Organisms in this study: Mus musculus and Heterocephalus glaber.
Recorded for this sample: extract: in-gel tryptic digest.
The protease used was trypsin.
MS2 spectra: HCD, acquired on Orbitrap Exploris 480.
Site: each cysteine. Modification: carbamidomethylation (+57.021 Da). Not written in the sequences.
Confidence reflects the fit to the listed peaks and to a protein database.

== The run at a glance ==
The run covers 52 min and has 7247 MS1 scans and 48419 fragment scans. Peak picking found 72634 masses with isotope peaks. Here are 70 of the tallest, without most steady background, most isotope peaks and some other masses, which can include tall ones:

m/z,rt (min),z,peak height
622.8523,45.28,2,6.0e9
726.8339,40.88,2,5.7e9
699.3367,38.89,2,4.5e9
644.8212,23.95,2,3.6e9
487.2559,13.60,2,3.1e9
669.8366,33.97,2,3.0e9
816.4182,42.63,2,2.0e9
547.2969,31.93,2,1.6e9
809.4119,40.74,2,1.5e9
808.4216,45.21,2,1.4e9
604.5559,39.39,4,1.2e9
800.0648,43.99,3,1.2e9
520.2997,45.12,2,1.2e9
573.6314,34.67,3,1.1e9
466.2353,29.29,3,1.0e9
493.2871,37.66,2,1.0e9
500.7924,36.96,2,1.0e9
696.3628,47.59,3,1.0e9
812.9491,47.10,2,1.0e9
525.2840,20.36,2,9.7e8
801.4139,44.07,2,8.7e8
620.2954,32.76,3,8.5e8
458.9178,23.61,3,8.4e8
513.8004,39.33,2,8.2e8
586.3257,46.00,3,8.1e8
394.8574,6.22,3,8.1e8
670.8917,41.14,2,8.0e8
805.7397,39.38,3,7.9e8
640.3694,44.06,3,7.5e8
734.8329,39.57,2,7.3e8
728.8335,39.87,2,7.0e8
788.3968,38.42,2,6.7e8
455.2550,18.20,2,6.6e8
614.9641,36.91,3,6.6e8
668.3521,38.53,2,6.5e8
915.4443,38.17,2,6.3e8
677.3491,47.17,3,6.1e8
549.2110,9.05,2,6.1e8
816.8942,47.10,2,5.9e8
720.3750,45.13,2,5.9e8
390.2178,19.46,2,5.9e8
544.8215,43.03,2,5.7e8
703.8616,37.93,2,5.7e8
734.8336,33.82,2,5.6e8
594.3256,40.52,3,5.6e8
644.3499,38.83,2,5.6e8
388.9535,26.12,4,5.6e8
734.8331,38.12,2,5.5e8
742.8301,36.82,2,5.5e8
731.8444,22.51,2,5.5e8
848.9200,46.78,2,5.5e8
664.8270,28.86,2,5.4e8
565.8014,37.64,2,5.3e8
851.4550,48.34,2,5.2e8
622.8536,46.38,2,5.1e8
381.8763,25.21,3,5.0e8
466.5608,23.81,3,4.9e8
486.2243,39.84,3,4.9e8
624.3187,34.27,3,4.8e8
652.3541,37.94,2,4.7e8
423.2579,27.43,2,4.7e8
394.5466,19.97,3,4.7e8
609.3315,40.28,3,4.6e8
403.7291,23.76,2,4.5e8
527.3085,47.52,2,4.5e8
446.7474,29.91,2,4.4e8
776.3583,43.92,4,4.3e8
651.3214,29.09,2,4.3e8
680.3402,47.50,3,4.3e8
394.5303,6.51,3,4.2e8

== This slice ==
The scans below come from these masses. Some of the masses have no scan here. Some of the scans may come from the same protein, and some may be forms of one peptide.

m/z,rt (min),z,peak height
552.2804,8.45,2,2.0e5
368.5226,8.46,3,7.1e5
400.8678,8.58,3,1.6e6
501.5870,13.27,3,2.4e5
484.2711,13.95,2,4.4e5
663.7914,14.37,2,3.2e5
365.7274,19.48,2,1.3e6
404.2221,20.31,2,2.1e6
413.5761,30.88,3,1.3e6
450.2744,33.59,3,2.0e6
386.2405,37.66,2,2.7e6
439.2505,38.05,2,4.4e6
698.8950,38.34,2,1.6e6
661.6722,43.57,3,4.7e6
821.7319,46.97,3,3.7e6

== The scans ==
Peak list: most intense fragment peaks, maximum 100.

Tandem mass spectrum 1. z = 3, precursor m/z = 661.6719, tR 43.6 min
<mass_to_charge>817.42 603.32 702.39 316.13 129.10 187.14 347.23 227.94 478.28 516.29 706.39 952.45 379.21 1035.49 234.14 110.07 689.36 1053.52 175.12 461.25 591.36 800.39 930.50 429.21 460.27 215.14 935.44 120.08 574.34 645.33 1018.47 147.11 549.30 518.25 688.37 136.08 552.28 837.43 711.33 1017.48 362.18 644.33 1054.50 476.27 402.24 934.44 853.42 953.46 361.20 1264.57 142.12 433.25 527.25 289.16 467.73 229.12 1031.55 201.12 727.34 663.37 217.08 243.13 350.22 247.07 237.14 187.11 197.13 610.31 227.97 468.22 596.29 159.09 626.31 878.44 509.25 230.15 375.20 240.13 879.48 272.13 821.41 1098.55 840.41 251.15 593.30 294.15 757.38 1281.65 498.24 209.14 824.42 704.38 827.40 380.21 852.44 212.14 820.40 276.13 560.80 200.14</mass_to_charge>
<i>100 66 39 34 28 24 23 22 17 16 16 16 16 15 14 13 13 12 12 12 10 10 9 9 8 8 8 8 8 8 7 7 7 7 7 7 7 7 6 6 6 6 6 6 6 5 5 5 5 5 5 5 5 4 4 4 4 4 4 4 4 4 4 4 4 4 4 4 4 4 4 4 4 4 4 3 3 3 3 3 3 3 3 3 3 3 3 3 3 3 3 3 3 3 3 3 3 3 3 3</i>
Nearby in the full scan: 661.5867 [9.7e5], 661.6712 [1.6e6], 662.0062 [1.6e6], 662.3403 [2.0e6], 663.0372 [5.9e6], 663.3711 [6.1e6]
Interpreted peaks:
| m/z | ion |
|---|---|
| 175.12 | y1 |
| 289.16 | y2 |
| 402.24 | y3 |
| 516.29 | y4 |
| 603.32 | y5 |
| 702.39 | y6 |
| 817.42 | y7 |
| 930.50 | y8 |
| 1031.55 | y9 |
| 379.21 | b3 |
| 478.28 | b4 |
| 591.36 | b5 |
| 706.39 | b6 |
| 837.43 | b7 |
| 952.45 | b8 |
| 1053.52 | b9 |
| 527.25 | b9²⁺ |
| 272.13 | y2-NH3 |
| 800.39 | y7-NH3 |
| 361.20 | b3-H2O |
| 362.18 | b3-NH3 |
| 460.27 | b4-H2O |
| 461.25 | b4-NH3 |
| 574.34 | b5-NH3 |
| 688.37 | b6-H2O |
| 689.36 | b6-NH3 |
| 820.40 | b7-NH3 |
| 934.44 | b8-H2O |
| 935.44 | b8-NH3 |
| 467.73 | b8-H2O²⁺ |
| 468.22 | b8-NH3²⁺ |
| 1035.49 | b9-H2O |
| 518.25 | b9-H2O²⁺ |
| 187.11 | internal-VS |
| 187.14 | internal-TI-CO |
| 197.13 | internal-TI-H2O |
| 201.12 | internal-ID-CO |
| 209.14 | internal-HV-CO |
| 215.14 | internal-TI |
| 217.08 | internal-DT |
| 229.12 | internal-ID |
| 237.14 | internal-HV |
| 247.07 | internal-DM |
| 251.15 | internal-IH |
| 350.22 | internal-IHV |
| 429.21 | internal-SNLN |
| 110.07 | imm(H) |
Top hit: QIHVIDMDTIDVSNLNR
Reliability: secure, 99%
Alternative assignments: nothing close

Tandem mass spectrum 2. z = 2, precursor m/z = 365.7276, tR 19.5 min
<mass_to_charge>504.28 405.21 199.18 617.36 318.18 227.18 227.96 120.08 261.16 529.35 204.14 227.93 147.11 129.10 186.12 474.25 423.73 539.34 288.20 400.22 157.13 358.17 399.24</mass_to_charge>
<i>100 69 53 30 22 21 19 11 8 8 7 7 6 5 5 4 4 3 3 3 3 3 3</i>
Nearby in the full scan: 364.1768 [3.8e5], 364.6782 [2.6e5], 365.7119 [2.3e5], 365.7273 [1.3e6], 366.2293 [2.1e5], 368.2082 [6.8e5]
Interpreted peaks:
| m/z | ion |
|---|---|
| 147.11 | y1 |
| 204.14 | y2 |
| 261.16 | y3 |
| 318.18 | y4 |
| 405.21 | y5 |
| 504.28 | y6 |
| 617.36 | y7 |
| 227.18 | b2 |
| 129.10 | y1-H2O |
| 186.12 | y2-H2O |
| 199.18 | a2 |
Top hit: ILVSGGGK
Reliability: favoured, 70%
Alternative assignments: LLVSGGGK [outside chance, 30%]
These differ only by I and L, which have the same mass.

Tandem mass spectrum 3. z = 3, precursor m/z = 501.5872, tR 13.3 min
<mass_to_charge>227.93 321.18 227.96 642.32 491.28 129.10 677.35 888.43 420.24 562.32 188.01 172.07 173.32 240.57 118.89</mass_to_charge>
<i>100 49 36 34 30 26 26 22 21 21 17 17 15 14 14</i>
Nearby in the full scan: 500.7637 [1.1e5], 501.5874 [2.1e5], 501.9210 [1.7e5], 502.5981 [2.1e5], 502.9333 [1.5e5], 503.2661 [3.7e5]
Interpreted peaks:
| m/z | ion |
|---|---|
| 321.18 | y3 |
| 420.24 | y4 |
| 491.28 | y5 |
| 562.32 | y6 |
| 677.35 | y7 |
| 172.07 | b2 |
| 642.32 | b6 |
| 129.10 | y1-H2O |
Top hit: NGVKDQPSDAAVSSK
Reliability: secure, 99%
Alternative assignments: nothing close

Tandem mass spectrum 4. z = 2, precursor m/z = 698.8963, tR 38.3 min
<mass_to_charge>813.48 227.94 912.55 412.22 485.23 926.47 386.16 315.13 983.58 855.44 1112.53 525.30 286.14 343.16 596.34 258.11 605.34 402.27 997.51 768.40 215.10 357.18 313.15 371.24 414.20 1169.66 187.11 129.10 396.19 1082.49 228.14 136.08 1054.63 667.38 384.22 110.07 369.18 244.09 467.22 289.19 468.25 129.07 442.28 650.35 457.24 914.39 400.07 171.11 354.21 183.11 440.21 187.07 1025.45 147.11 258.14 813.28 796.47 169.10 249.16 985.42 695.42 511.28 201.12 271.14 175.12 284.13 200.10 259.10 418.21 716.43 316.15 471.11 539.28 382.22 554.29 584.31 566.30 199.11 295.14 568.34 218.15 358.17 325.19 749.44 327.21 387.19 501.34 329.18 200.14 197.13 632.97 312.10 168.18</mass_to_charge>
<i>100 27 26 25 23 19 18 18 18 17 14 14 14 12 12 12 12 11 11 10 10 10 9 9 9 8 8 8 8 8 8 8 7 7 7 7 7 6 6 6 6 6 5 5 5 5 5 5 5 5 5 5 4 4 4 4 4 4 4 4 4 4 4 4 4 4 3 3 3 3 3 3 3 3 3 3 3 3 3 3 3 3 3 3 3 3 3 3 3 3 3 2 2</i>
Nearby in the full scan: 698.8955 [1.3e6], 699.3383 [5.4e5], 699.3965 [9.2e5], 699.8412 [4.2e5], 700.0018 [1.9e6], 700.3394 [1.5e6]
Interpreted peaks:
| m/z | ion |
|---|---|
| 147.11 | y1 |
| 218.15 | y2 |
| 289.19 | y3 |
| 402.27 | y4 |
| 501.34 | y5 |
| 716.43 | y7 |
| 813.48 | y8 |
| 912.55 | y9 |
| 983.58 | y10 |
| 1054.63 | y11 |
| 1169.66 | y12 |
| 129.07 | b2 |
| 228.14 | b3 |
| 343.16 | b4 |
| 414.20 | b5 |
| 485.23 | b6 |
| 584.31 | b7 |
| 129.10 | y1-H2O |
| 201.12 | y2-NH3 |
| 796.47 | y8-NH3 |
| 396.19 | b5-H2O |
| 467.22 | b6-H2O |
| 566.30 | b7-H2O |
| 200.14 | a3 |
| 457.24 | a6 |
| 286.14 | internal-AVD |
| 295.14 | internal-PTN-H2O |
| 313.15 | internal-PTN |
| 357.18 | internal-AVDA |
| 412.22 | internal-VPTN |
| 525.30 | internal-PTNVI |
| 596.34 | internal-PTNVIA |
Top hit: GAVDAAVPTNVIAAK
Reliability: secure, 99%
Alternative assignments: nothing close

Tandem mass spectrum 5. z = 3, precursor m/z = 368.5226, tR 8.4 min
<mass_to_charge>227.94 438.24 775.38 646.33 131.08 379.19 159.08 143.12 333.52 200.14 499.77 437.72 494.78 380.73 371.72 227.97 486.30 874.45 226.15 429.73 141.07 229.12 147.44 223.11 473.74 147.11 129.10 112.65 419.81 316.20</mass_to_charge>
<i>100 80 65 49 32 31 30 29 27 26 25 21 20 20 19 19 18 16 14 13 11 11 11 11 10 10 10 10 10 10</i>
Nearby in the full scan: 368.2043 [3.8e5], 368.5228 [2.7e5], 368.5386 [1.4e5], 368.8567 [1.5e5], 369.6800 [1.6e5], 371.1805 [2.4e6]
Interpreted peaks:
| m/z | ion |
|---|---|
| 147.11 | y1 |
| 486.30 | y5 |
| 646.33 | y6 |
| 775.38 | y7 |
| 874.45 | y8 |
| 437.72 | y8²⁺ |
| 159.08 | b2 |
| 129.10 | y1-H2O |
| 379.19 | y7-H2O²⁺ |
| 141.07 | b2-H2O |
| 131.08 | a2 |
Top hit: ASAVECGGPKK
Reliability: secure, 99%
Alternative assignments: nothing close

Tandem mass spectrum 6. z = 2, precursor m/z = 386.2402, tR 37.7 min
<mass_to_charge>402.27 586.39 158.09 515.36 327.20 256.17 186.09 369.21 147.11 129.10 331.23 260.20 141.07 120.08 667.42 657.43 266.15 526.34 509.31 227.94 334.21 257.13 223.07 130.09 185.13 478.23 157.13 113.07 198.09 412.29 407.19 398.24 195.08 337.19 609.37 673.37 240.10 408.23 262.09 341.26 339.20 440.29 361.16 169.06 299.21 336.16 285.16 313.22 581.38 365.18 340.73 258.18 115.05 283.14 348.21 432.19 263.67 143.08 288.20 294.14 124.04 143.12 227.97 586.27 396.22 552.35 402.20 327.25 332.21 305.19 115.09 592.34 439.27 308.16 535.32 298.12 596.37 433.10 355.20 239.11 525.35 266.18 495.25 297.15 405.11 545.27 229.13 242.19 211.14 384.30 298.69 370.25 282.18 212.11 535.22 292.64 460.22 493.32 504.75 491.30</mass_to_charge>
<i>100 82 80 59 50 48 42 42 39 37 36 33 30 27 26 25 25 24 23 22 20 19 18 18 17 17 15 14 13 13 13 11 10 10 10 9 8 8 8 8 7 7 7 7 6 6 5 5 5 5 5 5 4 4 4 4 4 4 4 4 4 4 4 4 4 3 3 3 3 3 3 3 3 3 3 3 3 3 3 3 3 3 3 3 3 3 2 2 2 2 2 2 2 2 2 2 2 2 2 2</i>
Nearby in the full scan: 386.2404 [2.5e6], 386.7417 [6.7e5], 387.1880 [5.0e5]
Interpreted peaks:
| m/z | ion |
|---|---|
| 147.11 | y1 |
| 586.39 | y5 |
| 657.43 | y6 |
| 186.09 | b2 |
| 285.16 | b3 |
| 398.24 | b4 |
| 129.10 | y1-H2O |
| 130.09 | y1-NH3 |
| 169.06 | b2-NH3 |
| 158.09 | a2 |
| 370.25 | a4 |
| 440.29 | internal-VIVQ |
Top hit: NAVIVQK
Reliability: uncertain, 50%
Alternative assignments: nothing close

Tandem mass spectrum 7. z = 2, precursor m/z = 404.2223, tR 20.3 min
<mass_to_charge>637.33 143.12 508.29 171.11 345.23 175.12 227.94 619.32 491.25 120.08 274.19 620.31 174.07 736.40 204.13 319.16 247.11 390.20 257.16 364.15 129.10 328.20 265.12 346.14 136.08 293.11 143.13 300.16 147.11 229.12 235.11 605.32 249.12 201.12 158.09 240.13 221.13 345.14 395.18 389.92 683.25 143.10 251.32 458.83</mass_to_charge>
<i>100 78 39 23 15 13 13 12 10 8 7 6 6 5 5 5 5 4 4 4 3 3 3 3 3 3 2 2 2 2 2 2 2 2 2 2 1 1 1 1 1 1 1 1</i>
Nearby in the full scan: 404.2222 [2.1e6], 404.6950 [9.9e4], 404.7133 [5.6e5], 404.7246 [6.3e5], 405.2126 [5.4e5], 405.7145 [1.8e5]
Interpreted peaks:
| m/z | ion |
|---|---|
| 175.12 | y1 |
| 274.19 | y2 |
| 345.23 | y3 |
| 508.29 | y4 |
| 637.33 | y5 |
| 736.40 | y6 |
| 171.11 | b2 |
| 300.16 | b3 |
| 158.09 | y1-NH3 |
| 257.16 | y2-NH3 |
| 328.20 | y3-NH3 |
| 619.32 | y5-H2O |
| 620.31 | y5-NH3 |
| 143.12 | a2 |
| 201.12 | internal-VE-CO |
| 229.12 | internal-VE |
| 235.11 | internal-YA |
| 265.12 | internal-EY-CO |
| 293.11 | internal-EY |
| 346.14 | internal-EYA-H2O |
| 364.15 | internal-EYA |
| 136.08 | imm(Y) |
Top hit: AVEYAVR
Reliability: secure, 99%
Alternative assignments: nothing close

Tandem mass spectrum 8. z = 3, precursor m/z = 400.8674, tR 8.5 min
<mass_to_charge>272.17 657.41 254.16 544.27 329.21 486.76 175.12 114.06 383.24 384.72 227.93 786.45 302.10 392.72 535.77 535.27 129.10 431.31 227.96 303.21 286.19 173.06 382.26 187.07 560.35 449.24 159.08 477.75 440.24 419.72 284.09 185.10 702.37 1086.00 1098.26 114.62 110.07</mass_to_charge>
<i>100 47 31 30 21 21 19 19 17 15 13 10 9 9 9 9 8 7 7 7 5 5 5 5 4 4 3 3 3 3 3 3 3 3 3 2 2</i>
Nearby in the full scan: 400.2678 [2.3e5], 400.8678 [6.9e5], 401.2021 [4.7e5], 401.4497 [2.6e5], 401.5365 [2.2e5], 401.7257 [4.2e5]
Interpreted peaks:
| m/z | ion |
|---|---|
| 175.12 | y1 |
| 303.21 | y2 |
| 431.31 | y3 |
| 560.35 | y4 |
| 657.41 | y5 |
| 329.21 | y5²⁺ |
| 786.45 | y6 |
| 486.76 | y8²⁺ |
| 544.27 | y9²⁺ |
| 114.06 | b1 |
| 286.19 | y2-NH3 |
| 384.72 | y6-H2O²⁺ |
| 449.24 | y7-H2O²⁺ |
| 477.75 | y8-H2O²⁺ |
| 535.27 | y9-H2O²⁺ |
| 159.08 | internal-GE-CO |
| 173.06 | internal-DG |
| 187.07 | internal-GE |
| 284.09 | internal-DGE-H2O |
| 302.10 | internal-DGE |
| 535.77 | y9-H2O²⁺ M+1 |
Top hit: [+42.0106]-ADGEEPEKKR
Reliability: secure, 99%
Alternative assignments: nothing close

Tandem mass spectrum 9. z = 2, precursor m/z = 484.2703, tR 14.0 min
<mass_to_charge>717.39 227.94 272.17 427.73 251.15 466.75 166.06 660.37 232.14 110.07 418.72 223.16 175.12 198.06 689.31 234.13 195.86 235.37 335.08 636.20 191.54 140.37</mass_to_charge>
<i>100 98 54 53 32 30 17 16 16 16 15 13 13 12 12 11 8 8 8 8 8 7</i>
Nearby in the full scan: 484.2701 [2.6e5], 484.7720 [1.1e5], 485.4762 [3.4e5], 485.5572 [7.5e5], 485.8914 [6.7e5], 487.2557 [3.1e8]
Interpreted peaks:
| m/z | ion |
|---|---|
| 175.12 | y1 |
| 232.14 | y2 |
| 660.37 | y6 |
| 717.39 | y7 |
| 427.73 | y8²⁺ |
| 251.15 | b2 |
| 418.72 | y8-H2O²⁺ |
| 223.16 | a2 |
| 110.07 | imm(H) |
Top hit: LHGTVVEGR
Reliability: probable, 90%
Alternative assignments: nothing close

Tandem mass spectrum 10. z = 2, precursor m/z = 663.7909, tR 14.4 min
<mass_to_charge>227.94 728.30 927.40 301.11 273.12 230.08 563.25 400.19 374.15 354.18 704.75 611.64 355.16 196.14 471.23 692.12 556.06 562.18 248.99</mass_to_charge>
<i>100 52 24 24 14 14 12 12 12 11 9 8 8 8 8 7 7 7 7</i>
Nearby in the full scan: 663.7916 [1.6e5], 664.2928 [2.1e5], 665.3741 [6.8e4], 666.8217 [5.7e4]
Interpreted peaks:
| m/z | ion |
|---|---|
| 374.15 | y3 |
| 728.30 | y6 |
| 927.40 | y8 |
| 230.08 | b3 |
| 301.11 | b4 |
| 400.19 | b5 |
| 471.23 | b6 |
| 273.12 | a4 |
| 354.18 | internal-QPQ |
| 355.16 | internal-PQE |
| 563.25 | internal-PQEHA |
Top hit: GGDAVAQPQEHAM[+15.9949]
Reliability: secure, 99%
Alternative assignments: nothing close

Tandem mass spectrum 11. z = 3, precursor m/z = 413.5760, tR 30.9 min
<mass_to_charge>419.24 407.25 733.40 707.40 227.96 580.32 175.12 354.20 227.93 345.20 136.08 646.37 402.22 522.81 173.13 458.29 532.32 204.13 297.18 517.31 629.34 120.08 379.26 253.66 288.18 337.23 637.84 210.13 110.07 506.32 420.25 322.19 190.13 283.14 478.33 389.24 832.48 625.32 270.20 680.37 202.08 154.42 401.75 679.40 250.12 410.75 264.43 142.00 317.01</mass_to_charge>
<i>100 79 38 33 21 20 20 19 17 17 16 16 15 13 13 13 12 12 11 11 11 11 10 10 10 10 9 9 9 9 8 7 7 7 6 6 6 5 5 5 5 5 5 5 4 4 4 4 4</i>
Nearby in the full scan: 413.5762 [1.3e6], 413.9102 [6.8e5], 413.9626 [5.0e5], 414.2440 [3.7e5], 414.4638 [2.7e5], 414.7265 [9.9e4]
Interpreted peaks:
| m/z | ion |
|---|---|
| 175.12 | y1 |
| 322.19 | y2 |
| 419.24 | y3 |
| 210.13 | y3²⁺ |
| 532.32 | y4 |
| 646.37 | y5 |
| 733.40 | y6 |
| 832.48 | y7 |
| 270.20 | b2 |
| 407.25 | b3 |
| 204.13 | b3²⁺ |
| 506.32 | b4 |
| 253.66 | b4²⁺ |
| 297.18 | b5²⁺ |
| 707.40 | b6 |
| 354.20 | b6²⁺ |
| 410.75 | b7²⁺ |
| 402.22 | y3-NH3 |
| 629.34 | y5-NH3 |
| 389.24 | b3-H2O |
| 288.18 | b5-H2O²⁺ |
| 345.20 | b6-H2O²⁺ |
| 379.26 | a3 |
| 679.40 | a6 |
| 202.08 | internal-SN |
| 110.07 | imm(H) |
| 120.08 | imm(F) |
Top hit: RLHVSNIPFR
Reliability: secure, 99%
Alternative assignments: nothing close

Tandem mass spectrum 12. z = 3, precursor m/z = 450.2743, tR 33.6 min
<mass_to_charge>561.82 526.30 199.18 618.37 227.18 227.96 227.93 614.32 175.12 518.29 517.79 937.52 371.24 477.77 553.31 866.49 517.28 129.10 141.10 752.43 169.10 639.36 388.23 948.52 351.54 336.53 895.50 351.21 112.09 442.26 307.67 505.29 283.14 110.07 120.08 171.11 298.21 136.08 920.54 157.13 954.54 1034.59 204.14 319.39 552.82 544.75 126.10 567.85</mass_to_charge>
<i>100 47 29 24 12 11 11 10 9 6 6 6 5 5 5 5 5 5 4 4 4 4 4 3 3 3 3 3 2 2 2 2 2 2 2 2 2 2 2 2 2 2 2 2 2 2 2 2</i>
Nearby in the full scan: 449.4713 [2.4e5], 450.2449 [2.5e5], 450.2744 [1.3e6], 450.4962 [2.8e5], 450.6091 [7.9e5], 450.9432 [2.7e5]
Interpreted peaks:
| m/z | ion |
|---|---|
| 175.12 | y1 |
| 371.24 | y3 |
| 442.26 | y7²⁺ |
| 954.54 | y8 |
| 477.77 | y8²⁺ |
| 526.30 | y9²⁺ |
| 351.21 | y9³⁺ |
| 561.82 | y10²⁺ |
| 618.37 | y11²⁺ |
| 227.18 | b2 |
| 298.21 | b3 |
| 639.36 | y5-NH3 |
| 866.49 | y7-NH3 |
| 937.52 | y8-NH3 |
| 517.79 | y9-NH3²⁺ |
| 552.82 | y10-H2O²⁺ |
| 553.31 | y10-NH3²⁺ |
| 199.18 | a2 |
| 141.10 | internal-AP-CO |
| 169.10 | internal-AP |
| 283.14 | internal-PAN |
| 112.09 | imm(R-NH3) |
| 351.54 | y9³⁺ M+1 |
| 518.29 | y9-NH3²⁺ M+1 |
Top hit: IIAPANLERPVR
Reliability: secure, 99%
Alternative assignments: nothing close

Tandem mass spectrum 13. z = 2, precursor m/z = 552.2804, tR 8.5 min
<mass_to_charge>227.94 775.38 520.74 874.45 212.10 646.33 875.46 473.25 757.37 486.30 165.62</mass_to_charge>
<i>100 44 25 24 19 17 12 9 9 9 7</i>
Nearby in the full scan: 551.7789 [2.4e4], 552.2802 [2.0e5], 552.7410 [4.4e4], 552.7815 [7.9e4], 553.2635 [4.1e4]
Same neutral mass as scan 5, in a different charge state and at about the same time. Shared peaks include that scan's y5, y6, y7 and y8.
Interpreted peaks:
| m/z | ion |
|---|---|
| 486.30 | y5 |
| 646.33 | y6 |
| 775.38 | y7 |
| 874.45 | y8 |
| 473.25 | y9²⁺ |
| 757.37 | y7-H2O |
| 212.10 | b3-H2O |
Top hit: ASAVECGGPKK
Reliability: secure, 99%
Alternative assignments: nothing close

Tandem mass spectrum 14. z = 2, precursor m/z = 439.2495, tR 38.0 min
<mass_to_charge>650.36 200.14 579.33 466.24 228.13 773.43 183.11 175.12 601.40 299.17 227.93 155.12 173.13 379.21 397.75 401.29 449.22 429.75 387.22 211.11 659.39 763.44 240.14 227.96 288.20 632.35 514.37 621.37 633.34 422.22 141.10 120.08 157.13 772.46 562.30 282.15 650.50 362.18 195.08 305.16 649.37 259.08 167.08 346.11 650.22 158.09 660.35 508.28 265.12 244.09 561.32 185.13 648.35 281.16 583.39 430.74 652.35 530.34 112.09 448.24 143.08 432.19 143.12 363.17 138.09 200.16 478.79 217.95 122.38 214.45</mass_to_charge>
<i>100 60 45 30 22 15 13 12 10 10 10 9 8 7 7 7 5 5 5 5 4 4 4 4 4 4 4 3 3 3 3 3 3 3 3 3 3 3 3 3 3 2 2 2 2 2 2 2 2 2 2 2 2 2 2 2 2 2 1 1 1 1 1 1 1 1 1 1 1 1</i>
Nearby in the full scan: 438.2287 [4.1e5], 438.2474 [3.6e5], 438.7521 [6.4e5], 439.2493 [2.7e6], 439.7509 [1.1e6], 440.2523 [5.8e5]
Interpreted peaks:
| m/z | ion |
|---|---|
| 175.12 | y1 |
| 379.21 | y3 |
| 466.24 | y4 |
| 579.33 | y5 |
| 650.36 | y6 |
| 763.44 | y7 |
| 228.13 | b2 |
| 299.17 | b3 |
| 158.09 | y1-NH3 |
| 305.16 | y2-NH3 |
| 362.18 | y3-NH3 |
| 449.22 | y4-NH3 |
| 561.32 | y5-H2O |
| 562.30 | y5-NH3 |
| 632.35 | y6-H2O |
| 633.34 | y6-NH3 |
| 211.11 | b2-NH3 |
| 281.16 | b3-H2O |
| 282.15 | b3-NH3 |
| 200.14 | a2 |
| 157.13 | internal-LA-CO |
| 185.13 | internal-LA |
| 112.09 | imm(R-NH3) |
| 120.08 | imm(F) |
Top hit: NLALSGFR
Reliability: secure, 99%
Alternative assignments: nothing close

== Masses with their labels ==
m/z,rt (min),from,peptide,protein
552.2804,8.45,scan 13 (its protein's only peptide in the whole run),ASAVECGGPKK,Rab3ip (rests on one peptide)
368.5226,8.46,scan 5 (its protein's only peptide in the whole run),ASAVECGGPKK,Rab3ip (rests on one peptide)
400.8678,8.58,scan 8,[+42.0106]-ADGEEPEKKR,Uba3
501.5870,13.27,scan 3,NGVKDQPSDAAVSSK,Mapk9
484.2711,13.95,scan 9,LHGTVVEGR,Rbfox1 (or a close relative)
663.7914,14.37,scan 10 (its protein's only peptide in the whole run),GGDAVAQPQEHAM[+15.9949],Cacnb1 (or a close relative) (rests on one peptide)
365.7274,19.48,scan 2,ILVSGGGK (I or L uncertain),alanine transaminase (G5BAE5)
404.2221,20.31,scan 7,AVEYAVR,alanine transaminase (G5BAE5)
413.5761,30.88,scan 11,RLHVSNIPFR,Rbfox1 (or a close relative)
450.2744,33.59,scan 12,IIAPANLERPVR,Abi2
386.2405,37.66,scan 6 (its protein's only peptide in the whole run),NAVIVQK (uncertain),"UBX domain-containing protein 2A (G5BTM3), if the peptide is right (rests on one peptide)"
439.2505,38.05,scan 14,NLALSGFR,Uba3
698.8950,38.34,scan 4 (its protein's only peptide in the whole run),GAVDAAVPTNVIAAK,Atp6v1h (rests on one peptide)
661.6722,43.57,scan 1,QIHVIDMDTIDVSNLNR,Uba3
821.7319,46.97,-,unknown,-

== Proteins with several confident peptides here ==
- Scans 1, 8 and 14: 3 peptides of NEDD8-activating enzyme E1 catalytic subunit (Uba3, Q8C878, Mus musculus). These scans cover residues 2-11 and 87-111 of its 462 residues.
- Scans 2 and 7: 2 peptides of alanine transaminase (GW7_11743, G5BAE5, Heterocephalus glaber). These scans cover residues 67-73 and 205-212 of its 531 residues.
- Scans 9 and 11: 2 peptides of RNA binding protein fox-1 homolog 1 (Rbfox1, Q9JJ43, Mus musculus). These scans cover residues 117-126 and 175-183 of its 396 residues. Each could also come from a close relative.